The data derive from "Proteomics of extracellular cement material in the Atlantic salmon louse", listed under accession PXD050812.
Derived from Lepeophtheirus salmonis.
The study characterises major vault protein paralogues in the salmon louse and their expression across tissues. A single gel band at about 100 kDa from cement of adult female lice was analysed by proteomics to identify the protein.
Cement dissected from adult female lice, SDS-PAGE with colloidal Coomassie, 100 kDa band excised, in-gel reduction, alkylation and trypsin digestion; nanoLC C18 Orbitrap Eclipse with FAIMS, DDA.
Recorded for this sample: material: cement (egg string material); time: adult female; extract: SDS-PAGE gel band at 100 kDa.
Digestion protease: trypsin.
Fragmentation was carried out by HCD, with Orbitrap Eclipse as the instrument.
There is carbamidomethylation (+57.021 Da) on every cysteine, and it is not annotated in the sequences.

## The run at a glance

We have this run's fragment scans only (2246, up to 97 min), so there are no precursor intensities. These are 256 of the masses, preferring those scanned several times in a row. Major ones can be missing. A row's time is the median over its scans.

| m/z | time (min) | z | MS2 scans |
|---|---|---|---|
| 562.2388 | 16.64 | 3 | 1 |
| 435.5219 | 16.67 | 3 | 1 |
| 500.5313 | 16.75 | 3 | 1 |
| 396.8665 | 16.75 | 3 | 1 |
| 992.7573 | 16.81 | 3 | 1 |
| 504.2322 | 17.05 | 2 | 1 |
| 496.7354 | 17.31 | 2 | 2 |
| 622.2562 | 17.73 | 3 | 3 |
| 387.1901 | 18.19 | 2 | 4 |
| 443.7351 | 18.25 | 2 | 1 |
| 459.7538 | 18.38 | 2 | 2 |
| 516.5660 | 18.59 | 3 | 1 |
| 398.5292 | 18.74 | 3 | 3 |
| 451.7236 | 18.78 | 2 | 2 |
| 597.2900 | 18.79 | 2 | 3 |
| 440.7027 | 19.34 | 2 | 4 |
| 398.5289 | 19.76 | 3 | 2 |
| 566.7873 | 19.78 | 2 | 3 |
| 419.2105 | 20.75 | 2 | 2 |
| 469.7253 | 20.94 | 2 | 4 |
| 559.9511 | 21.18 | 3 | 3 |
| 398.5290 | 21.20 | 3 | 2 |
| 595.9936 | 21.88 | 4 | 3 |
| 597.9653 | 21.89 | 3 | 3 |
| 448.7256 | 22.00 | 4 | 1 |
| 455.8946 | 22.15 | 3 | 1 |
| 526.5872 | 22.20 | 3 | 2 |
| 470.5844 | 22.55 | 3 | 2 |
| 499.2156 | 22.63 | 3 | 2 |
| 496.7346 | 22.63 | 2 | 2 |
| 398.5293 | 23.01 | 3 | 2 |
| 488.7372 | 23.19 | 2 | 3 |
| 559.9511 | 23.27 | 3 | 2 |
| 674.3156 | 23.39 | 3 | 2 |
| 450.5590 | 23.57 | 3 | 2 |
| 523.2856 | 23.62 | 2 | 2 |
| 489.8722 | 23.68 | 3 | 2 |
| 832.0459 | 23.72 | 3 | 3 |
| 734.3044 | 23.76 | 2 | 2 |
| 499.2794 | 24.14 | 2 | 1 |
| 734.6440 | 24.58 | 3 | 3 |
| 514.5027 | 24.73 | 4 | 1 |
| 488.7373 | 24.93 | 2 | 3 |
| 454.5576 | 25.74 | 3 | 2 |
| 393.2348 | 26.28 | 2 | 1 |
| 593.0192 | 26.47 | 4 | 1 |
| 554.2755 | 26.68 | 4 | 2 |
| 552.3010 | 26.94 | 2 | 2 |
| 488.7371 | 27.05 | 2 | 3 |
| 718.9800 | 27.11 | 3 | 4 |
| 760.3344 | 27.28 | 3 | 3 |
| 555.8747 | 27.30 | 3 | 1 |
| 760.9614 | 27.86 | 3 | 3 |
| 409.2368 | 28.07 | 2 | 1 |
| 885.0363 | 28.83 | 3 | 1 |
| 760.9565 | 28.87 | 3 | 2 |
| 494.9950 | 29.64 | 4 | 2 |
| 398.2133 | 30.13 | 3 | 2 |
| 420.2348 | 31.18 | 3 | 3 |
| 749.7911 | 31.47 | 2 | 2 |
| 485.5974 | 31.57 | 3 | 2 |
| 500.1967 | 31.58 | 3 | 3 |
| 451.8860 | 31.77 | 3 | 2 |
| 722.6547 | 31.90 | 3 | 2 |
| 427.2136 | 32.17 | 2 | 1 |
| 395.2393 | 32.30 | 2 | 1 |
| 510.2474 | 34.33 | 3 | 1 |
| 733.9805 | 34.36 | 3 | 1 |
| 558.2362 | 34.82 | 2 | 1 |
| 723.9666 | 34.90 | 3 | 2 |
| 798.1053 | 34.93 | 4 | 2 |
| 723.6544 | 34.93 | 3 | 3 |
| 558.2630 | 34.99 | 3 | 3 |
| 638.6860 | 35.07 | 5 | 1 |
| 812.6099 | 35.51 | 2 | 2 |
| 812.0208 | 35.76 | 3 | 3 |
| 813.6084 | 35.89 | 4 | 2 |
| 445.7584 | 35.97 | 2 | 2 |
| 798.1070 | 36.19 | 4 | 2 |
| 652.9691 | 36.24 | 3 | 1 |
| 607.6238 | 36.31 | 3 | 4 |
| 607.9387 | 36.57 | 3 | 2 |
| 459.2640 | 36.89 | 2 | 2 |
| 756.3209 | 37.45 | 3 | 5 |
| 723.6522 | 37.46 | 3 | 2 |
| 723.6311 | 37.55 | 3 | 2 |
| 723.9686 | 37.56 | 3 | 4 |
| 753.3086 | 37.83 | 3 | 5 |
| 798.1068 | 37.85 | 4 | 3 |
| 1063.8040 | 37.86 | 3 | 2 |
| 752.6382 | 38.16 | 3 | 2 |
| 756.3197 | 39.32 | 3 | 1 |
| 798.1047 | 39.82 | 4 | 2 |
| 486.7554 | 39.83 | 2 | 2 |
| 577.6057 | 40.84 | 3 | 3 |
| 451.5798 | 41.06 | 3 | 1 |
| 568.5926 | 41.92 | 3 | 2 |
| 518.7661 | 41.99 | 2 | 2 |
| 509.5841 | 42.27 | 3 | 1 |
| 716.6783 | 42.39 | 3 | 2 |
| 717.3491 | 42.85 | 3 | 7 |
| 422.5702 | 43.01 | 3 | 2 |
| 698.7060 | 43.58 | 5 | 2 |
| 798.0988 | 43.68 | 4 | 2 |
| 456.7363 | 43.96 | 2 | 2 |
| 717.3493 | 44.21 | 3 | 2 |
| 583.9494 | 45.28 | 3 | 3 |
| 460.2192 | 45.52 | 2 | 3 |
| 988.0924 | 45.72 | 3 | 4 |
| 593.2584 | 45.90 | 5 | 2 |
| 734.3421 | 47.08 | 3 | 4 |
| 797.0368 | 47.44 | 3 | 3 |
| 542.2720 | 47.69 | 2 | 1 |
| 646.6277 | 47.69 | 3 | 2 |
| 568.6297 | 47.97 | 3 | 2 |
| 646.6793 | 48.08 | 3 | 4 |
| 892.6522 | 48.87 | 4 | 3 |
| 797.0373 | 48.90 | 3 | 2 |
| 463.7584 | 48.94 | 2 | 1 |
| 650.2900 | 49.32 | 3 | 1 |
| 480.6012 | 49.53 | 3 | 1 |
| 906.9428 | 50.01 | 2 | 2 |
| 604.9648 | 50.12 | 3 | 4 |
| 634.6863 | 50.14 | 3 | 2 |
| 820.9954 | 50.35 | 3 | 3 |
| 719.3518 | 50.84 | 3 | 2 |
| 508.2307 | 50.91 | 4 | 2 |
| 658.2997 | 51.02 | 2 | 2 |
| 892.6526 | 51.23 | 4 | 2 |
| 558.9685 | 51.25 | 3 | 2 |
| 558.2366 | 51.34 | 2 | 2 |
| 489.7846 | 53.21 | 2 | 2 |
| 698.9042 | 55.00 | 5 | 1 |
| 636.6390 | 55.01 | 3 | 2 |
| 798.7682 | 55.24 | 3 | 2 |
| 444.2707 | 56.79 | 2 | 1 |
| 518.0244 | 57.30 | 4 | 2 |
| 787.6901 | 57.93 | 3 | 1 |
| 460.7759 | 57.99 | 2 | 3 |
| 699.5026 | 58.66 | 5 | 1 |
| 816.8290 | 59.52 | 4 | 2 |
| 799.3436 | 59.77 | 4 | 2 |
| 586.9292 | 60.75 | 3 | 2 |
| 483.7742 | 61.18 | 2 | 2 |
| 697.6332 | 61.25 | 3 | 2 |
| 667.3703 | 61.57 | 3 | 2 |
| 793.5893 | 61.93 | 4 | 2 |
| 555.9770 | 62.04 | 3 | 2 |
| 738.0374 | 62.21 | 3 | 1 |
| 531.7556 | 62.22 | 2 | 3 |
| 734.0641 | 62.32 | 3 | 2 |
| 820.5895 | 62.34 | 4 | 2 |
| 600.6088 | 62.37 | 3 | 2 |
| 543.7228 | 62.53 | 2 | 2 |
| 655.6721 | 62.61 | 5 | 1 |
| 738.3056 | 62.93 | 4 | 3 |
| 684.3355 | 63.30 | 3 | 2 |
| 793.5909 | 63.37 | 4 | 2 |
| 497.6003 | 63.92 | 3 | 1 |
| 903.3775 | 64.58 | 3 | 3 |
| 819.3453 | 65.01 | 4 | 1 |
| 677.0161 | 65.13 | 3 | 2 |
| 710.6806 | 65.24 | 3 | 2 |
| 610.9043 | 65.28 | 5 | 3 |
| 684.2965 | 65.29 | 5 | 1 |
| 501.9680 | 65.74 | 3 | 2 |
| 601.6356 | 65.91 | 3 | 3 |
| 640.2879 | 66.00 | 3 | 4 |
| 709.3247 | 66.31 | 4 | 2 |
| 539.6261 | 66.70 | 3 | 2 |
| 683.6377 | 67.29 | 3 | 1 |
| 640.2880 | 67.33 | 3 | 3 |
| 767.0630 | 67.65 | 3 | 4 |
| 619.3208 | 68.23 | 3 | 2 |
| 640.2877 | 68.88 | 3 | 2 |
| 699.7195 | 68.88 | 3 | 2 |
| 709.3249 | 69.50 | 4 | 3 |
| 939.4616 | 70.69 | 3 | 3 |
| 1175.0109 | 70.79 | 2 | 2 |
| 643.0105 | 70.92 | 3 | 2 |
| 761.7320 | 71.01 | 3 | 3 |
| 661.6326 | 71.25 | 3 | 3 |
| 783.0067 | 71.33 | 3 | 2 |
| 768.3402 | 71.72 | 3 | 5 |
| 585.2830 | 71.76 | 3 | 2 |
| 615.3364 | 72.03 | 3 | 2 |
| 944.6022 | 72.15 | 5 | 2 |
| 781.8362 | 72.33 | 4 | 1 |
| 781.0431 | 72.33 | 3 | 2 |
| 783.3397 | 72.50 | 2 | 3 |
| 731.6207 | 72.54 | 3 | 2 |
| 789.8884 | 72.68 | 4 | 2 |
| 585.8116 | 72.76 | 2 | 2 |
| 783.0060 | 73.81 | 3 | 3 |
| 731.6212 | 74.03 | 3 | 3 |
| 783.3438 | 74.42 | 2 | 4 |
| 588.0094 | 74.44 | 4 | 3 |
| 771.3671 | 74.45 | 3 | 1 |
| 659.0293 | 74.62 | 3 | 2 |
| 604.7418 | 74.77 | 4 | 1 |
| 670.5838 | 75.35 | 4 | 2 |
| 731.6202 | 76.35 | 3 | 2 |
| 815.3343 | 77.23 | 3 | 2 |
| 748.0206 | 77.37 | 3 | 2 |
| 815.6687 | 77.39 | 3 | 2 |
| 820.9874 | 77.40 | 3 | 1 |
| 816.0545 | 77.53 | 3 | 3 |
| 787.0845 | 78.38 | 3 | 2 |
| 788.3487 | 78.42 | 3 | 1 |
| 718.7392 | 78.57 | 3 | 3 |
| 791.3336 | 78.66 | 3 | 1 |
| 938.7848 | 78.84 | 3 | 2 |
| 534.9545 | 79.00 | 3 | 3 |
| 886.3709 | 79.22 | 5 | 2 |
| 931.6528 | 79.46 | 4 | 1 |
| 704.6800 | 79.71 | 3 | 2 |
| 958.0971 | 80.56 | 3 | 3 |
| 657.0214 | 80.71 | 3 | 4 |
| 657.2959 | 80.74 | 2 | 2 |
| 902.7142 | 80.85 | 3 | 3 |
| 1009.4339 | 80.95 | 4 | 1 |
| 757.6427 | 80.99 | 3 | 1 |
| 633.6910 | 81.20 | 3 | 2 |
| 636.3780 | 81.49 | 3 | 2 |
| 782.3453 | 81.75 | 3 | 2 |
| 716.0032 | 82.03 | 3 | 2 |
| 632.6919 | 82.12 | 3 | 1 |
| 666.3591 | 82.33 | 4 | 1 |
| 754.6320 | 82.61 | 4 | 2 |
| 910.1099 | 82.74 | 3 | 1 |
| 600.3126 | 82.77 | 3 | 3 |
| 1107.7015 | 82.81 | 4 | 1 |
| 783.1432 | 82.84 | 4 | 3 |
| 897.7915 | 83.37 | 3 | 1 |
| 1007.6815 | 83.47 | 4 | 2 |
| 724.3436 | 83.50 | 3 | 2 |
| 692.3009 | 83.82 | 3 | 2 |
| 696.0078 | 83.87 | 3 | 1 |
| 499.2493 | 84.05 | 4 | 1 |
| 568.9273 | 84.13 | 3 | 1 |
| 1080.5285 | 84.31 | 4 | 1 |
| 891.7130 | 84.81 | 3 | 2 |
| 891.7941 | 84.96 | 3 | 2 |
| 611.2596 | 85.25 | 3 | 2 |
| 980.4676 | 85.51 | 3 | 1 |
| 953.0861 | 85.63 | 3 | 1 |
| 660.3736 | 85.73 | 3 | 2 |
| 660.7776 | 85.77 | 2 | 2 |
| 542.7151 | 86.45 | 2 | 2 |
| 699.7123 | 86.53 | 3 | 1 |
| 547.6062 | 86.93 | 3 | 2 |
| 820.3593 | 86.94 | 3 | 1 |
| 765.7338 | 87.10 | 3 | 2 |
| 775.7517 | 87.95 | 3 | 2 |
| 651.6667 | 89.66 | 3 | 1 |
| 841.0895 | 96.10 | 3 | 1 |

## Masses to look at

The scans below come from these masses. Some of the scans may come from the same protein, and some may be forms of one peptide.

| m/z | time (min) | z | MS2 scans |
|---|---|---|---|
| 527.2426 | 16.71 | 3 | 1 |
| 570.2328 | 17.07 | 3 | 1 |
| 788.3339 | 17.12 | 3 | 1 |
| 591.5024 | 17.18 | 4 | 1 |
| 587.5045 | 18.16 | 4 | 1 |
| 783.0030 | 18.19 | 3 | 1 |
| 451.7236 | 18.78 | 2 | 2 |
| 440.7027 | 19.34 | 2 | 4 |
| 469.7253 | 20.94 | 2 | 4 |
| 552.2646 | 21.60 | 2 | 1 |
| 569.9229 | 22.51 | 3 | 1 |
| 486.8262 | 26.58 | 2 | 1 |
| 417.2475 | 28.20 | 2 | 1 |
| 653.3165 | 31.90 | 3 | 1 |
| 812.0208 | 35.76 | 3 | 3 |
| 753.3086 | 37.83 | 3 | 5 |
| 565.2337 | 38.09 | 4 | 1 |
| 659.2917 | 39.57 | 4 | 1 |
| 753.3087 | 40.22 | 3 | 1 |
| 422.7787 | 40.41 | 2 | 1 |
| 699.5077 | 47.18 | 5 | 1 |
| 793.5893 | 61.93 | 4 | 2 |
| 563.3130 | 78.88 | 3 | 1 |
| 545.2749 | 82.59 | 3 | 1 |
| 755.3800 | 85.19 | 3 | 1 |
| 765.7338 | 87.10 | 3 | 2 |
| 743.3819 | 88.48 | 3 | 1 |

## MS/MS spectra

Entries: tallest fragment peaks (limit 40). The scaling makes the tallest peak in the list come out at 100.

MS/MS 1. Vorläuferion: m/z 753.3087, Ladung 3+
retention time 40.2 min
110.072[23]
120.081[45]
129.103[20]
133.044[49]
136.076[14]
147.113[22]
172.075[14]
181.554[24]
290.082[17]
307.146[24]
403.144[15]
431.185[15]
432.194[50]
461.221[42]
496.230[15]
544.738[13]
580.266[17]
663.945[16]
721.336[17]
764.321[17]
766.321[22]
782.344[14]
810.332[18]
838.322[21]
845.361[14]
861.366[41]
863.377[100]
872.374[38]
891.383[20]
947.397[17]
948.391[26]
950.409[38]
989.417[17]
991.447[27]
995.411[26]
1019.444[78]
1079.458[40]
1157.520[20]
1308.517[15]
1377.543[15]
Fragment ions: y1 = 147.113; y2 = 307.146; y4 = 580.266; y6 = 766.321; y7 = 863.377; y7++ = 432.194; y8 = 950.409; y9 = 1079.458; b8 = 872.374; b9 = 1019.444; b11 = 1308.517; y7-H2O = 845.361; b12-H2O = 1377.543; a2 = 129.103; a9 = 991.447; int. CE = 290.082; H immonium = 110.072; F immonium = 120.081; C(cam) immonium = 133.044; Y immonium = 136.076
Best hit: VGCHPTYGFCESPGECICK
Estimated probability: 99%
Next best: none in contention
From: Female cement gland secreted 2 (A0A649ZU97)

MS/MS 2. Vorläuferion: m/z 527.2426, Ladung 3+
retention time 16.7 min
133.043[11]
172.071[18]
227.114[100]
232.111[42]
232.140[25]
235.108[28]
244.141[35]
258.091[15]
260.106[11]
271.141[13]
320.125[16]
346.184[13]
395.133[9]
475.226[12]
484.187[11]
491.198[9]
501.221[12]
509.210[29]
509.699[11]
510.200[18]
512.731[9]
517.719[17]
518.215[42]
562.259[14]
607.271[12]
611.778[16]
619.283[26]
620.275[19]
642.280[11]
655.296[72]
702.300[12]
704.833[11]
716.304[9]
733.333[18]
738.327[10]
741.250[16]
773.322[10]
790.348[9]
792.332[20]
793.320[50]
Fragment ions: y5 = 607.271; y11++ = 611.778; y12++ = 655.296; y13++ = 704.833; y14++ = 733.333; b2 = 172.071; b3 = 271.141; C(cam) immonium = 133.043
Best hit: NGVSGNCVGKSDETR
Estimated probability: 90%
Next best: none in contention
From: Female cement gland secreted 2 (A0A649ZU97)

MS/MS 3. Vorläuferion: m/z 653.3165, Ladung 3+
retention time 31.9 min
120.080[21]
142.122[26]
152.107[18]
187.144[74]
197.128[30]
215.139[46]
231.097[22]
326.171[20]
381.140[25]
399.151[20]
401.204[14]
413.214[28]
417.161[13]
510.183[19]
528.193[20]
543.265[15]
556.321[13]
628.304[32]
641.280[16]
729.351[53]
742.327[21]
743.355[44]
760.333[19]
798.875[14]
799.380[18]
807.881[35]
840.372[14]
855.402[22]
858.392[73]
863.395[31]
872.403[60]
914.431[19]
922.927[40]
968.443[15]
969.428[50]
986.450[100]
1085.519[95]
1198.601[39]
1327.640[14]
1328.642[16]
Fragment ions: y3 = 413.214; y5 = 628.304; y6 = 729.351; y7 = 858.392; y8 = 986.450; y9 = 1085.519; y9++ = 543.265; y10 = 1198.601; y11 = 1327.640; y13++ = 743.355; y14++ = 807.881; y15++ = 872.403; y16++ = 922.927; b2 = 215.139; b7 = 760.333; y8-H2O = 968.443; y8-NH3 = 969.428; y14-H2O++ = 798.875; y15-H2O++ = 863.395; b2-H2O = 197.128; b3-H2O = 326.171; b7-H2O = 742.327; b8-H2O = 855.402; a2 = 187.144; int. TE = 231.097; int. GTEI = 401.204; int. TEEG = 417.161; y14-H2O++ M+1 = 799.380; y11 M+1 = 1328.642
Best hit: LTEEGTEIVQETSQHEK
Estimated probability: 99%
Next best: none in contention
From: hypothetical protein (LSAA_3832, A0A7R8H384)

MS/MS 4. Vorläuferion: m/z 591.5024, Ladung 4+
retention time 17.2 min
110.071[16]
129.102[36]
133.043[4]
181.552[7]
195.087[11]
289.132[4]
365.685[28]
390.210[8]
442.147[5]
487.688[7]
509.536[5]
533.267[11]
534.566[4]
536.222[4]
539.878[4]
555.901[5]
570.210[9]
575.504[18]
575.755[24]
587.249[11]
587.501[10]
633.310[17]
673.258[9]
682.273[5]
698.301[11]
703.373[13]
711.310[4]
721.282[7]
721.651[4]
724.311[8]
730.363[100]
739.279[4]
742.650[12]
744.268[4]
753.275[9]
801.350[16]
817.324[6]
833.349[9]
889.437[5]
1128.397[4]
Fragment ions: y4 = 390.210; y6 = 633.310; y7 = 730.363; y7++ = 365.685; y12++ = 711.310; y14++ = 833.349; y14+++ = 555.901; y19+++ = 742.650; b2 = 195.087; b4 = 442.147; b5 = 570.210; b6 = 698.301; b9++ = 536.222; b11++ = 673.258; b12++ = 753.275; b13++ = 817.324; y14-CH4SO++ = 801.350; b12-H2O++ = 744.268; precursor-CH4SO++++ = 575.504; precursor-NH3++++ = 587.249; int. CK = 289.132; H immonium = 110.071; C(cam) immonium = 133.043; precursor-CH4SO++++ M+1 = 575.755; precursor-NH3++++ M+1 = 587.501
Best hit: HGSCQKPM(ox)ECNCKPGWTGGR
Estimated probability: 98%
Next best: none in contention
From: Female cement gland secreted 2 (A0A649ZU97)

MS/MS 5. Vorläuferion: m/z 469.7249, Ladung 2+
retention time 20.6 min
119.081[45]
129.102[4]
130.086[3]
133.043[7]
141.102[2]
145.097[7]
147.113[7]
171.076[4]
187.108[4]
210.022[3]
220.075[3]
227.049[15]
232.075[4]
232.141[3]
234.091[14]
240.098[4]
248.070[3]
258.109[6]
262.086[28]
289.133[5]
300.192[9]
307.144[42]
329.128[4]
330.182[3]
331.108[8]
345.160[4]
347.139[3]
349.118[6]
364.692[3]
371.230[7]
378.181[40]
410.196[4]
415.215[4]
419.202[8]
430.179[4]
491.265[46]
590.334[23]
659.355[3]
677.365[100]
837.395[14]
Fragment ions: y1 = 147.113; y2 = 307.144; y3 = 378.181; y4 = 491.265; y5 = 590.334; y6 = 677.365; y7 = 837.395; y7++ = 419.202; b2 = 262.086; b3 = 349.118; y1-H2O = 129.102; y1-NH3 = 130.086; y2-H2O = 289.133; y6-H2O = 659.355; y6-H2O++ = 330.182; y7-H2O++ = 410.196; b3-H2O = 331.108; b4-H2O = 430.179; a2 = 234.091; int. SV = 187.108; int. CS-CO = 220.075; int. AC = 232.075; int. CS = 248.070; int. SVL = 300.192; int. CSV-H2O = 329.128; int. LAC = 345.160; int. CSV = 347.139; int. SVLA = 371.230; C(cam) immonium = 133.043
Best hit: TCSVLACK
Estimated probability: 99%
Next best: none in contention
From: Female cement gland secreted 2 (A0A649ZU97)

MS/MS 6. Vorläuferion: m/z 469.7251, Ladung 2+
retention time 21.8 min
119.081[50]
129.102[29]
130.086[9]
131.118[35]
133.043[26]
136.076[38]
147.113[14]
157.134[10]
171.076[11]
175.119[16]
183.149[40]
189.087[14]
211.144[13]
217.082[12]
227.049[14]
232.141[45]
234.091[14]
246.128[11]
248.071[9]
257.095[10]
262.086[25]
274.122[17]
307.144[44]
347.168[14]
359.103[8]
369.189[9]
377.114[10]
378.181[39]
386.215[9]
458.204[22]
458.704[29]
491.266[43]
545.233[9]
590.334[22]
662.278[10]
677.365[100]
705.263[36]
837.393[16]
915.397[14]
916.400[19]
The same precursor as scan 5. Shared peaks include scan 5's b2, y1, y2, y3, y4, y5, y6 and y7.
Fragment ions: y1 = 147.113; y2 = 307.144; y3 = 378.181; y4 = 491.266; y5 = 590.334; y6 = 677.365; y7 = 837.393; b2 = 262.086; y1-H2O = 129.102; y1-NH3 = 130.086; a2 = 234.091; C(cam) immonium = 133.043
Best hit: TCSVLACK
Estimated probability: 99%
Next best: none in contention
From: Female cement gland secreted 2 (A0A649ZU97)

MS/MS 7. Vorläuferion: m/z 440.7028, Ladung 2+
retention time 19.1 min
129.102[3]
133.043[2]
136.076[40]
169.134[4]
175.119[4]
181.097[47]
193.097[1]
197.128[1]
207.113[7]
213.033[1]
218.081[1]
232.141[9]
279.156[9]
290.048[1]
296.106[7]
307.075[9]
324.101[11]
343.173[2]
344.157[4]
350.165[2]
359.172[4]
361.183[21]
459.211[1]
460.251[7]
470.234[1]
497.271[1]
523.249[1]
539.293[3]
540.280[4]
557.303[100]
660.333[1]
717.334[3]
Fragment ions: y1 = 175.119; y2 = 232.141; y3 = 361.183; y4 = 460.251; y5 = 557.303; y5++ = 279.156; y6 = 717.334; y6++ = 359.172; b2 = 324.101; y3-H2O = 343.173; y3-NH3 = 344.157; y5-H2O = 539.293; y5-NH3 = 540.280; y6-H2O++ = 350.165; a2 = 296.106; int. PV-CO = 169.134; int. PV = 197.128; C(cam) immonium = 133.043; Y immonium = 136.076
Best hit: YCPVEGR
Estimated probability: 99%
Next best: none in contention
From: Female cement gland secreted 2 (A0A649ZU97)

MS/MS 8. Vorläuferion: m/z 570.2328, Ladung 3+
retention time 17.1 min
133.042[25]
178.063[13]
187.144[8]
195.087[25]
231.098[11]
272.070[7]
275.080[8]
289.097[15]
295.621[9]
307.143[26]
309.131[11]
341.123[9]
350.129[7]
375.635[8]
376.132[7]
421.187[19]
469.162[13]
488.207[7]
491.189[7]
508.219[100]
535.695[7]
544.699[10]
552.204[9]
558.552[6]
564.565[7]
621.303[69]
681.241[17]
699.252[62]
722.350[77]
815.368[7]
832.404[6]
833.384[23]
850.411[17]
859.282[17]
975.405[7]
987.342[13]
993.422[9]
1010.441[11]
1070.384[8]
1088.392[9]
Fragment ions: y2 = 307.143; y3 = 421.187; y4 = 508.219; y5 = 621.303; y6 = 722.350; y7 = 850.411; y8 = 1010.441; b2 = 195.087; b3 = 309.131; b4 = 469.162; b6 = 699.252; b6++ = 350.129; b7 = 859.282; b8 = 987.342; b9 = 1088.392; b9++ = 544.699; y4-NH3 = 491.189; y7-H2O = 832.404; y7-NH3 = 833.384; y8-NH3 = 993.422; b5-H2O = 552.204; b6-H2O = 681.241; b6-H2O++ = 341.123; b9-H2O = 1070.384; b9-H2O++ = 535.695; int. TE = 231.098; int. NC = 275.080; int. CQ = 289.097; int. NCT = 376.132; C(cam) immonium = 133.042
Best hit: GHNCTECQTLSNCK
Estimated probability: 99%
Next best: none in contention
From: Female cement gland secreted 2 (A0A649ZU97)

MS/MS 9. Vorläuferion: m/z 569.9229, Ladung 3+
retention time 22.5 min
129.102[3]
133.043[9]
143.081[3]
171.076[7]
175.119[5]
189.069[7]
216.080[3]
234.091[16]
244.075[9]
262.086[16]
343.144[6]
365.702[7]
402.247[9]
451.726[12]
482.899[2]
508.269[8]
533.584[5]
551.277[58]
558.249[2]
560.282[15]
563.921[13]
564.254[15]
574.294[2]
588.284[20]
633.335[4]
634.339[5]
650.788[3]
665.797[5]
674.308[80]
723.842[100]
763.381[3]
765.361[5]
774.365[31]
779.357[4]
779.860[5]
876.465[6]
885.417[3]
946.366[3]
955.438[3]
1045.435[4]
Fragment ions: no ion series assigned
Best hit: no confident match

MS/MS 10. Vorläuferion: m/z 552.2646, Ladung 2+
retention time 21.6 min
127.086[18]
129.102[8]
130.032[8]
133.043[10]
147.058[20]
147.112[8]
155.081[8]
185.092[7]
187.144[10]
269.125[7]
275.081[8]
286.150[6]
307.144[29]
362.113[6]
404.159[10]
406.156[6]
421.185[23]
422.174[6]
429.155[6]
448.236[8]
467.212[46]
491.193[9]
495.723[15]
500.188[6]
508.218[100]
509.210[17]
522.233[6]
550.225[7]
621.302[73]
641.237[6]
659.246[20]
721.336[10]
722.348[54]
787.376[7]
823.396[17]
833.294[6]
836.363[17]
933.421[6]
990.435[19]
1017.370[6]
Fragment ions: y1 = 147.112; y4 = 448.236; y7 = 721.336; y8 = 836.363; y9 = 933.421; y9++ = 467.212; y10 = 990.435; y10++ = 495.723; y1-H2O = 129.102
Best hit: IGPDGTDDSVK
Estimated probability: 99%
Next best: none in contention
From: Uncharacterized protein (A0A0K2U858)

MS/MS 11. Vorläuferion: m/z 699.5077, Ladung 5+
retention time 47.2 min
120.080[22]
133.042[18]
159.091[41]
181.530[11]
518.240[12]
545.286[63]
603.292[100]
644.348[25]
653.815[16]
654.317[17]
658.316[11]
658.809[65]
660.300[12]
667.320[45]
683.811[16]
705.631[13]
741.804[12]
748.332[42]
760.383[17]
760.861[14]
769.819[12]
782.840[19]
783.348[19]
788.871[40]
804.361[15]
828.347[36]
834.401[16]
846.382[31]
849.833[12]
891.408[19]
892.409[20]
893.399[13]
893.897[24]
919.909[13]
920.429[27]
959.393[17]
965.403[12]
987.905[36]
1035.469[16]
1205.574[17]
Fragment ions: y4 = 545.286; y8 = 1035.469; y8++ = 518.240; y10 = 1205.574; y10++ = 603.292; y11++ = 667.320; y13++ = 788.871; y14++ = 846.382; b7 = 834.401; b11++ = 683.811; b12++ = 748.332; b13++ = 828.347; b15++ = 959.393; b16++ = 987.905; y11-H2O++ = 658.316; y11-NH3++ = 658.809; F immonium = 120.080; C(cam) immonium = 133.042; W immonium = 159.091
Best hit: HGKCLTHPFQCECFDGWQGLDCSKPICR
Estimated probability: 90%
Next best: none in contention
From: Female cement gland secreted 2 (A0A649ZU97)

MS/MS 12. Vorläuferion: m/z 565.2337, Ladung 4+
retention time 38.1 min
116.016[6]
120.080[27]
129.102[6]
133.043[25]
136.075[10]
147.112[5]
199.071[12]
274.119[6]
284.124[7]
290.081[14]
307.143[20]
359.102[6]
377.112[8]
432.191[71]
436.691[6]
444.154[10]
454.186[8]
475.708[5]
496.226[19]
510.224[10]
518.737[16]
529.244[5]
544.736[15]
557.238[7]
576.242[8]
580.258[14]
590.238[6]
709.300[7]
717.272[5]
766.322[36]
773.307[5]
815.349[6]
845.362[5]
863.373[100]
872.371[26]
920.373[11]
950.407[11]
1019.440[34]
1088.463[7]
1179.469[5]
Same neutral mass as scan 1, at another charge, but 2 min earlier. The peaks in common include scan 1's b9, y1, y2, y4, y6, y7, y7++ and y8.
Fragment ions: y1 = 147.112; y2 = 307.143; y4 = 580.258; y5 = 709.300; y6 = 766.322; y7 = 863.373; y7++ = 432.191; y8 = 950.407; y8++ = 475.708; b4 = 454.186; b7 = 815.349; b8 = 872.371; b8++ = 436.691; b9 = 1019.440; b9++ = 510.224; b10 = 1179.469; b10++ = 590.238; y7-H2O = 845.362; a2 = 129.102; int. CI = 274.119; int. PGE = 284.124; int. CE = 290.081; int. CES-H2O = 359.102; int. CES = 377.112; int. PGEC = 444.154; int. PGECI = 557.238; int. PGECIC = 717.272; F immonium = 120.080; C(cam) immonium = 133.043; Y immonium = 136.075
Best hit: VGCHPTYGFCESPGECICK
Estimated probability: 99%
Next best: none in contention
From: Female cement gland secreted 2 (A0A649ZU97)

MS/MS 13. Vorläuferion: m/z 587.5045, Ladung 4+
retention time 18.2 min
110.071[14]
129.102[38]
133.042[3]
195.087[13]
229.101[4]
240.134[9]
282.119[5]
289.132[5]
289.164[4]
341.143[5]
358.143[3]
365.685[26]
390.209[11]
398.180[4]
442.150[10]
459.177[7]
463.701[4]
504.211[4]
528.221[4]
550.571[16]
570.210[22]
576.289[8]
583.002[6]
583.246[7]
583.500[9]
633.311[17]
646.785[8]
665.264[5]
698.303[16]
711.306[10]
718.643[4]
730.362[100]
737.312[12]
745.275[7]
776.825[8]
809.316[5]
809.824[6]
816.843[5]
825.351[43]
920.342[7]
Compared with scan 4, the neutral mass is about 15.99 Da lighter. Recurring here: scan 4's b4, b5, b6, y4, y6, y7, y7++ and y12++. Shifted by that mass, divided by the ion's charge: that scan's b9++ to 528.221, b11++ to 665.264, b12++ to 745.275, b13++ to 809.316, y14++ to 825.351.
Fragment ions: y3 = 289.164; y4 = 390.209; y5 = 576.289; y6 = 633.311; y7 = 730.362; y7++ = 365.685; y11++ = 646.785; y12++ = 711.306; y13++ = 776.825; y14++ = 825.351; y14+++ = 550.571; y19+++ = 737.312; b2 = 195.087; b3 = 282.119; b4 = 442.150; b5 = 570.210; b6 = 698.303; b7++ = 398.180; b8++ = 463.701; b9++ = 528.221; b11++ = 665.264; b12++ = 745.275; b13++ = 809.316; y14-NH3++ = 816.843; b6-NH3++ = 341.143; precursor-H2O++++ = 583.002; precursor-NH3++++ = 583.246; int. PM = 229.101; int. CK = 289.132; int. PME = 358.143; H immonium = 110.071; C(cam) immonium = 133.042; precursor-NH3++++ M+1 = 583.500; b13++ M+1 = 809.824
Best hit: HGSCQKPMECNCKPGWTGGR
Estimated probability: 99%
Next best: none in contention
From: Female cement gland secreted 2 (A0A649ZU97)

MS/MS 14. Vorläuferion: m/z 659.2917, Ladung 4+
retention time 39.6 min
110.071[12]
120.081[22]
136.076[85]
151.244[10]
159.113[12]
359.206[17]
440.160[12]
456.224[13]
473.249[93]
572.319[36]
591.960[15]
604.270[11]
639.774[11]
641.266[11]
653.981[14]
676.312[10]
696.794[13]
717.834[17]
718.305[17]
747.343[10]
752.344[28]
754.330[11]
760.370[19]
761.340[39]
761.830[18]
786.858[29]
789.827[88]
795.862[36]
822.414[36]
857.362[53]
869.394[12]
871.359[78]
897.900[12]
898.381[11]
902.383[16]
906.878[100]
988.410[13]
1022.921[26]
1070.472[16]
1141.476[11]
Fragment ions: y3 = 359.206; y4 = 473.249; y5 = 572.319; y7 = 822.414; y13++ = 747.343; b5 = 676.312; b9 = 1141.476; b10++ = 639.774; b11++ = 696.794; b13++ = 789.827; b14++ = 871.359; b15++ = 906.878; b16++ = 988.410; y4-NH3 = 456.224; b17-H2O++ = 1022.921; H immonium = 110.071; F immonium = 120.081; Y immonium = 136.076
Best hit: RQDFETGCFHNEGYAYSVNSPR
Estimated probability: 99%
Next best: none in contention
From: hypothetical protein (LSAA_3832, A0A7R8H384)

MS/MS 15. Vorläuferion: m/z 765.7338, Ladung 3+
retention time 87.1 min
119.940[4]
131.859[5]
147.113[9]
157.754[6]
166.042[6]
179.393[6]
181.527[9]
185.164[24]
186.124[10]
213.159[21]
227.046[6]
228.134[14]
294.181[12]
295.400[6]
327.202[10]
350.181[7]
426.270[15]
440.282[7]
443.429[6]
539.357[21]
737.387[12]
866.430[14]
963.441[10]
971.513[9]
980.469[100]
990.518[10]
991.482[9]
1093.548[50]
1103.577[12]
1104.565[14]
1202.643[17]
Fragment ions: y1 = 147.113; y2 = 294.181; y6 = 737.387; y7 = 866.430; y8 = 980.469; y9 = 1093.548; b2 = 213.159; b4 = 440.282; b5 = 539.357; b10 = 1103.577; b11 = 1202.643; y8-NH3 = 963.441; b9-H2O = 971.513; a2 = 185.164; int. IN = 228.134; int. VIN = 327.202; int. VINV = 426.270
Best hit: IVINVFSSENVINENTDIFK
Estimated probability: 99%
Next best: none in contention
From: hypothetical protein (LSAA_3832, A0A7R8H384)

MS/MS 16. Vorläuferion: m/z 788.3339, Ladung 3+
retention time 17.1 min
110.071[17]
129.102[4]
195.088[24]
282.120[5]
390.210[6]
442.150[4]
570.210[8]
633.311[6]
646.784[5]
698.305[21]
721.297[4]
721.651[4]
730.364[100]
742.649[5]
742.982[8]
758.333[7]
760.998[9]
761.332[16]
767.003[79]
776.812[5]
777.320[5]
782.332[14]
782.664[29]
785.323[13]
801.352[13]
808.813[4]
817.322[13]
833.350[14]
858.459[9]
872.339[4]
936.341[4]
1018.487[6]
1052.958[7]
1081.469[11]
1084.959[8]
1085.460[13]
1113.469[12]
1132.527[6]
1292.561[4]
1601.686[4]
The same neutral mass as scan 4, in a different charge state and at about the same time. Shared peaks include scan 4's b5, b6, b13++, y4, y6, y7, y14++ and y19+++.
Fragment ions: y4 = 390.210; y6 = 633.311; y7 = 730.364; y8 = 858.459; y9 = 1018.487; y10 = 1132.527; y11 = 1292.561; y11++ = 646.784; y14++ = 833.350; y18++ = 1084.959; y19++ = 1113.469; y19+++ = 742.649; b2 = 195.088; b3 = 282.120; b4 = 442.150; b5 = 570.210; b6 = 698.305; b13++ = 817.322; y14-CH4SO = 1601.686; y14-CH4SO++ = 801.352; y18-CH4SO++ = 1052.958; y19-CH4SO++ = 1081.469; b13-NH3++ = 808.813; precursor-CH4SO+++ = 767.003; precursor-H2O+++ = 782.332; precursor-NH3+++ = 782.664; H immonium = 110.071; y19+++ M+1 = 742.982; y18++ M+1 = 1085.460
Best hit: HGSCQKPM(ox)ECNCKPGWTGGR
Estimated probability: 98%
Next best: none in contention
From: Female cement gland secreted 2 (A0A649ZU97)

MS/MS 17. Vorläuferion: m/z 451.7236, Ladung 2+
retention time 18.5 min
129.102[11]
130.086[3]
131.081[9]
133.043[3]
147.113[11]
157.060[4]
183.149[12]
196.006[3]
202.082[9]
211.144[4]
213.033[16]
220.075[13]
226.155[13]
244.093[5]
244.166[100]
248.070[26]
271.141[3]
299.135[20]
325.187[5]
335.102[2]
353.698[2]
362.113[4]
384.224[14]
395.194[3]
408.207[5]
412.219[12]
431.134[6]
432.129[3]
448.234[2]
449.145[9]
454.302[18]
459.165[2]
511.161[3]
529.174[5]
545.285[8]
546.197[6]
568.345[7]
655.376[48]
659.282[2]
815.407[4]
Fragment ions: y1 = 147.113; y2 = 244.166; y4 = 454.302; y5 = 568.345; y6 = 655.376; y7 = 815.407; y7++ = 408.207; b2 = 248.070; b3 = 335.102; b4 = 449.145; b5 = 546.197; b6 = 659.282; y1-H2O = 129.102; y1-NH3 = 130.086; y2-H2O = 226.155; b4-H2O = 431.134; b5-NH3 = 529.174; a2 = 220.075; int. PI-CO = 183.149; int. SN = 202.082; int. PI = 211.144; int. SNP = 299.135; int. NPI = 325.187; int. CSN = 362.113; int. SNPI = 412.219; int. CSNP = 459.165; C(cam) immonium = 133.043
Best hit: SCSNPIPK
Estimated probability: 99%
Next best: none in contention
From: Female cement gland secreted 2 (A0A649ZU97)

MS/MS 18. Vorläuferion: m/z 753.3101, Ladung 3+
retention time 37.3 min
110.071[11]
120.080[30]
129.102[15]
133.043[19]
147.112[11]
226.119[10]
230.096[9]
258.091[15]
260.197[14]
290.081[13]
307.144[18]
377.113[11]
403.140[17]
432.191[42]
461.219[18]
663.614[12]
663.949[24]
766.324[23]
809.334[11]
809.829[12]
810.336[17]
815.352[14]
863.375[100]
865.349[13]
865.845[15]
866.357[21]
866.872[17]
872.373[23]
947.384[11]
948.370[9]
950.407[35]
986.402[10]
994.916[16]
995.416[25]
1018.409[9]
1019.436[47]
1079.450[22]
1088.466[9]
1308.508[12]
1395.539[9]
Same neutral mass as scan 12, in a different charge state. The peaks in common include scan 12's b8, b9, y1, y2, y6, y7, y7++ and y8.
Fragment ions: y1 = 147.112; y2 = 307.144; y6 = 766.324; y7 = 863.375; y7++ = 432.191; y8 = 950.407; y9 = 1079.450; b7 = 815.352; b8 = 872.373; b9 = 1019.436; b11 = 1308.508; b12 = 1395.539; a2 = 129.102; int. CE = 290.081; int. CES = 377.113; H immonium = 110.071; F immonium = 120.080; C(cam) immonium = 133.043
Best hit: VGCHPTYGFCESPGECICK
Estimated probability: 99%
Next best: none in contention
From: Female cement gland secreted 2 (A0A649ZU97)

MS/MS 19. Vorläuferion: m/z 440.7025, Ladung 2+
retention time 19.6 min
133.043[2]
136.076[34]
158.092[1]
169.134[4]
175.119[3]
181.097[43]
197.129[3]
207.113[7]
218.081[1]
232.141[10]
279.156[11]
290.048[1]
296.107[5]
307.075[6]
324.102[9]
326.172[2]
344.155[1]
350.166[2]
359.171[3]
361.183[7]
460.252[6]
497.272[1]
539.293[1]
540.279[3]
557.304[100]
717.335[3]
The same precursor as scan 7 and at about the same time. Shared peaks include that scan's y1, y2, y3, y4, y5, y5++, y6 and y6++.
Fragment ions: y1 = 175.119; y2 = 232.141; y3 = 361.183; y4 = 460.252; y5 = 557.304; y5++ = 279.156; y6 = 717.335; y6++ = 359.171; b2 = 324.102; y1-NH3 = 158.092; y3-NH3 = 344.155; y5-H2O = 539.293; y5-NH3 = 540.279; y6-H2O++ = 350.166; a2 = 296.107; int. PV-CO = 169.134; int. PV = 197.129; int. PVE = 326.172; C(cam) immonium = 133.043; Y immonium = 136.076
Best hit: YCPVEGR
Estimated probability: 99%
Next best: none in contention
From: Female cement gland secreted 2 (A0A649ZU97)

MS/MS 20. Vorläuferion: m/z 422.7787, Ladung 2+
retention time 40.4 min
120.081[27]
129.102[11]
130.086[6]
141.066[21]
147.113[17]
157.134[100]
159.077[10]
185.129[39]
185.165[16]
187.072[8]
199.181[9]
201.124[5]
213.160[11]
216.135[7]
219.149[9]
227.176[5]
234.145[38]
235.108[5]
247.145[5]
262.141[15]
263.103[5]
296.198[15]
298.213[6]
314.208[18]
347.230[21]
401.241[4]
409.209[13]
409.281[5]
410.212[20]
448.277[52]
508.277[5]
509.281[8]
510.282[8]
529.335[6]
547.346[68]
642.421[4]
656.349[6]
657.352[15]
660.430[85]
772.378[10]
Fragment ions: y1 = 147.113; y2 = 234.145; y3 = 347.230; y4 = 448.277; y5 = 547.346; y6 = 660.430; b2 = 185.129; b3 = 298.213; y1-H2O = 129.102; y1-NH3 = 130.086; y2-H2O = 216.135; y5-H2O = 529.335; y6-H2O = 642.421; a2 = 157.134; int. IV-CO = 185.165; int. LI-CO = 199.181; int. VT = 201.124; int. IV = 213.160; int. LI = 227.176; int. IVT-H2O = 296.198; int. IVT = 314.208; int. VTLS = 401.241
Best hit: ALIVTLSK
Estimated probability: 99%
Next best: none in contention
From: Uncharacterized protein (A0A0K2U858)

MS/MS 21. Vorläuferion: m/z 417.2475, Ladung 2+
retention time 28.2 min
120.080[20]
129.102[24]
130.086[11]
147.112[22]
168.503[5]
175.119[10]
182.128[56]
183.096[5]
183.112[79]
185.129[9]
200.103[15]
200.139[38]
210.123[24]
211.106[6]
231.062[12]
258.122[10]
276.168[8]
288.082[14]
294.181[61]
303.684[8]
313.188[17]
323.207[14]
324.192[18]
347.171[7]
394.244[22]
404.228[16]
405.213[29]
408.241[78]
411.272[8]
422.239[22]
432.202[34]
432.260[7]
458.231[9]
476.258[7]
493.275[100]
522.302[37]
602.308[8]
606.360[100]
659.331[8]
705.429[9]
Fragment ions: y1 = 147.112; y2 = 294.181; y3 = 422.239; y4 = 493.275; y5 = 606.360; y5++ = 303.684; y6 = 705.429; y1-H2O = 129.102; y1-NH3 = 130.086; y2-H2O = 276.168; y3-H2O = 404.228; y3-NH3 = 405.213; b2-H2O = 210.123; b2-NH3 = 211.106; b3-H2O = 323.207; b3-NH3 = 324.192; b4-H2O = 394.244; b5-H2O = 522.302; a2 = 200.139; precursor-H2O++ = 408.241; int. LA = 185.129; int. AQ = 200.103; int. LAQ = 313.188; int. AQF = 347.171; F immonium = 120.080
Best hit: QVLAQFK
Estimated probability: 99%
Next best: none in contention
From: hypothetical protein (LSAA_3832, A0A7R8H384)

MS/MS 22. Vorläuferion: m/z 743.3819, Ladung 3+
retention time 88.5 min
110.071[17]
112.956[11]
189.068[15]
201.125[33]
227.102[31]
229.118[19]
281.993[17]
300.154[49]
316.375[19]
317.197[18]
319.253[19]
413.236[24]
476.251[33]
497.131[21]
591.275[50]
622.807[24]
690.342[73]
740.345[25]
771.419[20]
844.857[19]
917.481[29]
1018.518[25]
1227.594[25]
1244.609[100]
Fragment ions: y4 = 476.251; y5 = 591.275; y6 = 690.342; y8 = 917.481; y9 = 1018.518; y11 = 1244.609; y11++ = 622.807; b2 = 229.118; b3 = 300.154; b4 = 413.236; y11-NH3 = 1227.594; b7-H2O = 740.345; a2 = 201.125; int. PE = 227.102
Best hit: DLALEDTILPETNLVDDSVR
Estimated probability: 90%
Next best: none in contention
From: a variant or close relative of hypothetical protein (LSAA_3832, A0A7R8H384)

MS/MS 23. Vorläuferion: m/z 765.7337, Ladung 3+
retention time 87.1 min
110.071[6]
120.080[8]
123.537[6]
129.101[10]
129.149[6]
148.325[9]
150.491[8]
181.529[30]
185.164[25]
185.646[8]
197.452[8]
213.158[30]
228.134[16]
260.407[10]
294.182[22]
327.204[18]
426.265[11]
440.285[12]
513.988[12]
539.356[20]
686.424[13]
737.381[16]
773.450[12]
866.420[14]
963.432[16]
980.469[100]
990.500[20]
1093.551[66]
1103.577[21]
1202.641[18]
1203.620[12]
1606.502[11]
The same precursor as scan 15 and at about the same time. The peaks in common include scan 15's b5, b10, b11, y2, y6, y7, y8 and y9.
Fragment ions: y2 = 294.182; y6 = 737.381; y7 = 866.420; y8 = 980.469; y9 = 1093.551; b2 = 213.158; b4 = 440.285; b5 = 539.356; b6 = 686.424; b7 = 773.450; b10 = 1103.577; b11 = 1202.641; y1-H2O = 129.101; y8-NH3 = 963.432; a2 = 185.164; int. IN = 228.134; int. VIN = 327.204; F immonium = 120.080
Best hit: IVINVFSSENVINENTDIFK
Estimated probability: 99%
Next best: none in contention
From: hypothetical protein (LSAA_3832, A0A7R8H384)

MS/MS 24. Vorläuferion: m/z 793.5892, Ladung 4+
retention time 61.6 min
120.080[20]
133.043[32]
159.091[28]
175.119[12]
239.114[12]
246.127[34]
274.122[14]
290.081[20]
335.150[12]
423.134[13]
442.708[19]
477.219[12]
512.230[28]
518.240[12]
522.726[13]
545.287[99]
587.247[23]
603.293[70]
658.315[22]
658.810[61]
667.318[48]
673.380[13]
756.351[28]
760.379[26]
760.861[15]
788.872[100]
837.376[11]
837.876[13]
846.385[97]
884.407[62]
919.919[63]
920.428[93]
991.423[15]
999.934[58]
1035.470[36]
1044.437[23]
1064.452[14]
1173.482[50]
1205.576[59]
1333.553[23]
Against scan 11, this peptide measures about 322.17 Da lighter. Shared peaks include scan 11's y4, y8, y8++, y10, y10++, y11++, y13++ and y14++. Moved by the same mass, divided by the ion's charge: that scan's b7 to 512.230 (b4 here), b11++ to 522.726 (b8++ here), b12++ to 587.247 (b9++ here).
Fragment ions: y1 = 175.119; y2 = 335.150; y4 = 545.287; y5 = 673.380; y8 = 1035.470; y8++ = 518.240; y10 = 1205.576; y10++ = 603.293; y11++ = 667.318; y13++ = 788.872; y14++ = 846.385; y15++ = 919.919; y16++ = 999.934; y17++ = 1064.452; b2 = 274.122; b4 = 512.230; b6 = 756.351; b7 = 884.407; b7++ = 442.708; b8 = 1044.437; b8++ = 522.726; b9 = 1173.482; b9++ = 587.247; y11-H2O++ = 658.315; y11-NH3++ = 658.810; y14-H2O++ = 837.376; y14-NH3++ = 837.876; y16-NH3++ = 991.423; a1 = 133.043; a2 = 246.127; int. TH = 239.114; int. CE = 290.081; int. CFD = 423.134; F immonium = 120.080; W immonium = 159.091; y15++ M+1 = 920.428
Best hit: CLTHPFQCECFDGWQGLDCSKPICR
Estimated probability: 99%
Next best: none in contention
From: Female cement gland secreted 2 (A0A649ZU97)

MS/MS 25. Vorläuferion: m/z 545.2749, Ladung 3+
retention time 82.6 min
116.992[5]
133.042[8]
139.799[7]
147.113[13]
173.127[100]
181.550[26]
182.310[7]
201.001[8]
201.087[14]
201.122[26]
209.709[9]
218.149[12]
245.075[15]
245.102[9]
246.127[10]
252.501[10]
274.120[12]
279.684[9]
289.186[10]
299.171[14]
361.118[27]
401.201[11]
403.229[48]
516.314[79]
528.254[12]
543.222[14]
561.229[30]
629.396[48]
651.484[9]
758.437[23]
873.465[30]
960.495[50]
Fragment ions: y1 = 147.113; y2 = 218.149; y3 = 289.186; y4 = 403.229; y5 = 516.314; y6 = 629.396; y7 = 758.437; y8 = 873.465; y9 = 960.495; b2 = 201.122; b4 = 401.201; b5 = 561.229; b5-H2O = 543.222; a2 = 173.127; int. AE = 201.087; int. DE = 245.075; int. CL-CO = 246.127; int. CL = 274.120; int. INA = 299.171; int. AEC = 361.118; C(cam) immonium = 133.042
Best hit: SIAECLSDELINAAK
Estimated probability: 99%
Next best: none in contention
From: RP-S5e (LSAA_623, A0A7R8CG06)

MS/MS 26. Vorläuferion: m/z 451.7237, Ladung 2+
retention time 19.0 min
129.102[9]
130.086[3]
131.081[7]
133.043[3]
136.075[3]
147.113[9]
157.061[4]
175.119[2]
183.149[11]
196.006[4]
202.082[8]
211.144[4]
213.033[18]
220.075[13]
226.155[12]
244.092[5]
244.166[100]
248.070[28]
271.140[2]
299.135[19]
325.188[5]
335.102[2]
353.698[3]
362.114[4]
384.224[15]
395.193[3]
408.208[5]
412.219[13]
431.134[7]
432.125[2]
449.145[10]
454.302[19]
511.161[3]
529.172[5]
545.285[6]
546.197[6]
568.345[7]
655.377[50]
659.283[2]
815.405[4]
The same precursor as scan 17. Recurring here: that scan's b6, y1, y2, y4, y5, y6, y7 and y7++.
Fragment ions: y1 = 147.113; y2 = 244.166; y4 = 454.302; y5 = 568.345; y6 = 655.377; y7 = 815.405; y7++ = 408.208; b2 = 248.070; b3 = 335.102; b4 = 449.145; b5 = 546.197; b6 = 659.283; y1-H2O = 129.102; y1-NH3 = 130.086; y2-H2O = 226.155; b4-H2O = 431.134; b5-NH3 = 529.172; a2 = 220.075; int. PI-CO = 183.149; int. SN = 202.082; int. PI = 211.144; int. SNP = 299.135; int. NPI = 325.188; int. CSN = 362.114; int. SNPI = 412.219; C(cam) immonium = 133.043
Best hit: SCSNPIPK
Estimated probability: 99%
Next best: none in contention
From: Female cement gland secreted 2 (A0A649ZU97)

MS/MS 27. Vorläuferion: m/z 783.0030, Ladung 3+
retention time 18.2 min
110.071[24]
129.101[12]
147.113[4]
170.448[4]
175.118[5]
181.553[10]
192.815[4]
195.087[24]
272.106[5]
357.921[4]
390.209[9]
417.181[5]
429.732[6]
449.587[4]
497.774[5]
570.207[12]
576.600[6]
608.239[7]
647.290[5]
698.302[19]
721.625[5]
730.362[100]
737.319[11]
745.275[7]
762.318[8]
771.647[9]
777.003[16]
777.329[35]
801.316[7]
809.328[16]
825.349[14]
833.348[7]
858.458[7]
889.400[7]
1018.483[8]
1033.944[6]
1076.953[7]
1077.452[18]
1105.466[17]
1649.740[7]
The same neutral mass as scan 13, in a different charge state and at about the same time. Shared peaks include scan 13's b5, b6, b12++, b13++, y4, y7, y14++ and y19+++.
Fragment ions: y1 = 175.118; y4 = 390.209; y7 = 730.362; y8 = 858.458; y8++ = 429.732; y9 = 1018.483; y14++ = 825.349; y15++ = 889.400; y18++ = 1076.953; y19++ = 1105.466; y19+++ = 737.319; b2 = 195.087; b5 = 570.207; b6 = 698.302; b10++ = 608.239; b12++ = 745.275; b13++ = 809.328; precursor-H2O+++ = 777.003; precursor-NH3+++ = 777.329; H immonium = 110.071; y18++ M+1 = 1077.452
Best hit: HGSCQKPMECNCKPGWTGGR
Estimated probability: 99%
Next best: none in contention
From: Female cement gland secreted 2 (A0A649ZU97)

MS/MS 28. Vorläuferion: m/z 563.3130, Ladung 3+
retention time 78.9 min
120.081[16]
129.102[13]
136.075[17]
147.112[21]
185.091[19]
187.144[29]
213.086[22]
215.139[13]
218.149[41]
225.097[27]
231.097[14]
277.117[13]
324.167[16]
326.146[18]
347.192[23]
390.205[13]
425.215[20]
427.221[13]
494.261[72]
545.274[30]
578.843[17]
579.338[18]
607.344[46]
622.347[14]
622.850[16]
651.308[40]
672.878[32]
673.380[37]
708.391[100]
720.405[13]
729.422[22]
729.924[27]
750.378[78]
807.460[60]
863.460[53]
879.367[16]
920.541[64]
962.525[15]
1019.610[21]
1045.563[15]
Fragment ions: y1 = 147.112; y2 = 218.149; y3 = 347.192; y4 = 494.261; y5 = 607.344; y6 = 708.391; y7 = 807.460; y8 = 920.541; y9 = 1019.610; y10++ = 578.843; y12++ = 672.878; y13++ = 729.422; b2 = 231.097; y1-H2O = 129.102; b2-H2O = 213.086; b4-H2O = 427.221; b6-H2O = 651.308; b7-H2O = 750.378; b8-H2O = 863.460; b9-H2O = 962.525; int. TL-CO = 187.144; int. TL = 215.139; int. SH = 225.097; int. FE = 277.117; int. SHV = 324.167; int. TSH = 326.146; int. TSHV = 425.215; F immonium = 120.081; y12++ M+1 = 673.380; y13++ M+1 = 729.924
Best hit: ETLTSHVLVTLFEAK
Estimated probability: 99%
Next best: none in contention
From: hypothetical protein (LSAA_3832, A0A7R8H384)

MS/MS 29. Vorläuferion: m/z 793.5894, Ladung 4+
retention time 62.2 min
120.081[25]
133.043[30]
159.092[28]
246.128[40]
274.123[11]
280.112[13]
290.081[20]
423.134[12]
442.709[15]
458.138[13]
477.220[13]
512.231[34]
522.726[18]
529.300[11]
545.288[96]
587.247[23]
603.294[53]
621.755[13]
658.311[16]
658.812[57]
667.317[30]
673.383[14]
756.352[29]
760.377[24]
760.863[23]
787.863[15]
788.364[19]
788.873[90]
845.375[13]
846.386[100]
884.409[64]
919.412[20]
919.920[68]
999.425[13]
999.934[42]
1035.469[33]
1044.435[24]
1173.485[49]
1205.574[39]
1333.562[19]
The same precursor as scan 24. Recurring here: that scan's y8, y10, y10++, y11++, y13++, y14++, y15++ and y16++.
Fragment ions: y4 = 545.288; y5 = 673.383; y8 = 1035.469; y10 = 1205.574; y10++ = 603.294; y11++ = 667.317; y13++ = 788.873; y14++ = 846.386; y15++ = 919.920; y16++ = 999.934; b2 = 274.123; b4 = 512.231; b6 = 756.352; b7 = 884.409; b7++ = 442.709; b8 = 1044.435; b8++ = 522.726; b9 = 1173.485; b9++ = 587.247; y11-H2O++ = 658.311; y11-NH3++ = 658.812; a1 = 133.043; a2 = 246.128; int. CE = 290.081; int. CFD = 423.134; F immonium = 120.081; W immonium = 159.092
Best hit: CLTHPFQCECFDGWQGLDCSKPICR
Estimated probability: 99%
Next best: none in contention
From: Female cement gland secreted 2 (A0A649ZU97)

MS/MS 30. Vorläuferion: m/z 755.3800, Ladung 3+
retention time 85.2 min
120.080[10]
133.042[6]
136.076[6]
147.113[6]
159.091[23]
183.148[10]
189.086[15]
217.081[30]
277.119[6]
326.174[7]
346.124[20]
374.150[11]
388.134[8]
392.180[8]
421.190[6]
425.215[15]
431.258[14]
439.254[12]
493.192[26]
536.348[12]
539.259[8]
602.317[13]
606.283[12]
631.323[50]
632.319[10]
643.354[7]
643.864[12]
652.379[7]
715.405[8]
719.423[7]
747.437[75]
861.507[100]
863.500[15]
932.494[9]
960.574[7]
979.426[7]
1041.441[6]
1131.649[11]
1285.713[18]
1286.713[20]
Fragment ions: y1 = 147.113; y4 = 536.348; y7 = 861.507; y7++ = 431.258; y8 = 960.574; y10 = 1131.649; y12 = 1285.713; y12++ = 643.354; b2 = 217.081; b3 = 346.124; b4 = 493.192; b5 = 606.283; b8 = 979.426; y6-NH3 = 747.437; a2 = 189.086; int. EF = 277.119; int. CVN = 374.150; int. DLY = 392.180; int. FIC = 421.190; int. PGGNV = 425.215; int. PIDL = 439.254; int. PIDLY = 602.317; int. PIDLYI = 715.405; F immonium = 120.080; C(cam) immonium = 133.042; Y immonium = 136.076; y12 M+1 = 1286.713
Best hit: SEEFICVNPGGNVPIDLYIK
Estimated probability: 99%
Next best: none in contention
From: hypothetical protein (LSAA_3832, A0A7R8H384)

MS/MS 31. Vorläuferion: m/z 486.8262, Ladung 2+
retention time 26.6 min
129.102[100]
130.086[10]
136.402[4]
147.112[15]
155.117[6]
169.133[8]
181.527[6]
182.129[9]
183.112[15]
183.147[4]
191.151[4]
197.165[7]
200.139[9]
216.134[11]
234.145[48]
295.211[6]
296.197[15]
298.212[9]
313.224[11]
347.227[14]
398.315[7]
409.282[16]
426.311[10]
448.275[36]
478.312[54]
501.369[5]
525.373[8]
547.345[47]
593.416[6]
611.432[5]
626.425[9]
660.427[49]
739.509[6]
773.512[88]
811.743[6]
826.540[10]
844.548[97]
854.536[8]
Against scan 20, the neutral mass is about 128.09 Da heavier. Shared peaks include that scan's y1, y2, y3, y4, y5 and y6. Moved by the same mass: that scan's b2 to 313.224 (b3 here), b3 to 426.311 (b4 here).
Fragment ions: y1 = 147.112; y2 = 234.145; y3 = 347.227; y4 = 448.275; y5 = 547.345; y6 = 660.427; y7 = 773.512; y8 = 844.548; b2 = 200.139; b3 = 313.224; b4 = 426.311; b5 = 525.373; b6 = 626.425; b7 = 739.509; b8 = 826.540; y1-H2O = 129.102; y1-NH3 = 130.086; y2-H2O = 216.134; b2-H2O = 182.129; b2-NH3 = 183.112; b3-H2O = 295.211; b3-NH3 = 296.197; b4-NH3 = 409.282; a4 = 398.315; precursor-NH3++ = 478.312; int. ALI = 298.212
Best hit: KALIVTLSK
Estimated probability: 99%
Next best: none in contention
From: Uncharacterized protein (A0A0K2U858)

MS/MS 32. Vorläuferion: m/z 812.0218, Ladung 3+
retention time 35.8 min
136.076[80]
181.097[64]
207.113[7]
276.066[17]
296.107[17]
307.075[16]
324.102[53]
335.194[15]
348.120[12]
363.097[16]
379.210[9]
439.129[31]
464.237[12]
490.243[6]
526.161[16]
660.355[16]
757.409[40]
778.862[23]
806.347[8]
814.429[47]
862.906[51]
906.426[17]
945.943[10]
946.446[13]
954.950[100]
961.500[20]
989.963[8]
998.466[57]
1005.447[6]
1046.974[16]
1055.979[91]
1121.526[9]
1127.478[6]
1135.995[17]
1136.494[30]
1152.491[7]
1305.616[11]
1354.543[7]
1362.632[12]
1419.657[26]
Fragment ions: y3 = 335.194; y4 = 464.237; y6 = 660.355; y7 = 757.409; y7++ = 379.210; y8 = 814.429; y9 = 961.500; y10 = 1121.526; y12 = 1305.616; y13 = 1362.632; y14 = 1419.657; y15++ = 778.862; y17++ = 862.906; y18++ = 906.426; y19++ = 954.950; y20++ = 998.466; y21++ = 1055.979; y22++ = 1135.995; b2 = 324.102; b3 = 439.129; b4 = 526.161; y19-H2O++ = 945.943; y21-H2O++ = 1046.974; y22-NH3++ = 1127.478; a2 = 296.107; precursor-NH3+++ = 806.347; int. CD = 276.066; int. CDS = 363.097; int. PSPAH = 490.243; Y immonium = 136.076; y19-H2O++ M+1 = 946.446; y22++ M+1 = 1136.494
Best hit: YCDSPSPAHGGPSCFGPPVESTK
Estimated probability: 99%
Next best: none in contention
From: Female cement gland secreted 2 (A0A649ZU97)

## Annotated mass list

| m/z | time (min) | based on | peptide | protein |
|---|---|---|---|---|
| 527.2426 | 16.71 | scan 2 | NGVSGNCVGKSDETR | Female cement gland secreted 2 (A0A649ZU97) |
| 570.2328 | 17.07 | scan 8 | GHNCTECQTLSNCK | Female cement gland secreted 2 (A0A649ZU97) |
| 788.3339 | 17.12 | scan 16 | HGSCQKPM(ox)ECNCKPGWTGGR | Female cement gland secreted 2 (A0A649ZU97) |
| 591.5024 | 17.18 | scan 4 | HGSCQKPM(ox)ECNCKPGWTGGR | Female cement gland secreted 2 (A0A649ZU97) |
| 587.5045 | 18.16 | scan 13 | HGSCQKPMECNCKPGWTGGR | Female cement gland secreted 2 (A0A649ZU97) |
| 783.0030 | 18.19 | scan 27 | HGSCQKPMECNCKPGWTGGR | Female cement gland secreted 2 (A0A649ZU97) |
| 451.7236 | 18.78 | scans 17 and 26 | SCSNPIPK | Female cement gland secreted 2 (A0A649ZU97) |
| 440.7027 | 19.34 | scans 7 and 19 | YCPVEGR | Female cement gland secreted 2 (A0A649ZU97) |
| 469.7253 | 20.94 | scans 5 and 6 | TCSVLACK | Female cement gland secreted 2 (A0A649ZU97) |
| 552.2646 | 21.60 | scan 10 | IGPDGTDDSVK | Uncharacterized protein (A0A0K2U858) |
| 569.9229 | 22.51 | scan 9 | not assigned | - |
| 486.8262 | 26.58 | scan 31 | KALIVTLSK | Uncharacterized protein (A0A0K2U858) |
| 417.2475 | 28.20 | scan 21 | QVLAQFK | hypothetical protein (A0A7R8H384) |
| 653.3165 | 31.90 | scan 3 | LTEEGTEIVQETSQHEK | hypothetical protein (A0A7R8H384) |
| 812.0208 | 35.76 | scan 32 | YCDSPSPAHGGPSCFGPPVESTK | Female cement gland secreted 2 (A0A649ZU97) |
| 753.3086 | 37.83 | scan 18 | VGCHPTYGFCESPGECICK | Female cement gland secreted 2 (A0A649ZU97) |
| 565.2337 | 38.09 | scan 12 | VGCHPTYGFCESPGECICK | Female cement gland secreted 2 (A0A649ZU97) |
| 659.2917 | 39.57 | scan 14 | RQDFETGCFHNEGYAYSVNSPR | hypothetical protein (A0A7R8H384) |
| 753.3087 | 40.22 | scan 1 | VGCHPTYGFCESPGECICK | Female cement gland secreted 2 (A0A649ZU97) |
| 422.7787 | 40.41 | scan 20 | ALIVTLSK | Uncharacterized protein (A0A0K2U858) |
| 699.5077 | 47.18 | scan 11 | HGKCLTHPFQCECFDGWQGLDCSKPICR | Female cement gland secreted 2 (A0A649ZU97) |
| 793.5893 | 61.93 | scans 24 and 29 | CLTHPFQCECFDGWQGLDCSKPICR | Female cement gland secreted 2 (A0A649ZU97) |
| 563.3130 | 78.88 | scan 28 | ETLTSHVLVTLFEAK | hypothetical protein (A0A7R8H384) |
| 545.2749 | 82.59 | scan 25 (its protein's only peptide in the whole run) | SIAECLSDELINAAK | RP-S5e (A0A7R8CG06) (rests on one peptide) |
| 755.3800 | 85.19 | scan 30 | SEEFICVNPGGNVPIDLYIK | hypothetical protein (A0A7R8H384) |
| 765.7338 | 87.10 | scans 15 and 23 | IVINVFSSENVINENTDIFK | hypothetical protein (A0A7R8H384) |
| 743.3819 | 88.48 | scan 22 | DLALEDTILPETNLVDDSVR | a variant or close relative of hypothetical protein (A0A7R8H384) |

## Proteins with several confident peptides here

- Scans 1, 2, 4, 5, 6, 7, 8, 11, 12, 13, 16, 17, 18, 19, 24, 26, 27, 29 and 32: 10 peptides of Female cement gland secreted 2 (A0A649ZU97). These scans cover residues 111-130, 158-218, 289-311, 339-346, 366-372 and 396-418 of its 886 residues.
- Scans 3, 14, 15, 21, 22, 23, 28 and 30: 7 peptides of hypothetical protein (LSAA_3832, A0A7R8H384) or of its close relatives.
- Scans 10, 20 and 31: 3 peptides of Uncharacterized protein (A0A0K2U858). These scans cover residues 108-116 and 179-189 of its 360 residues.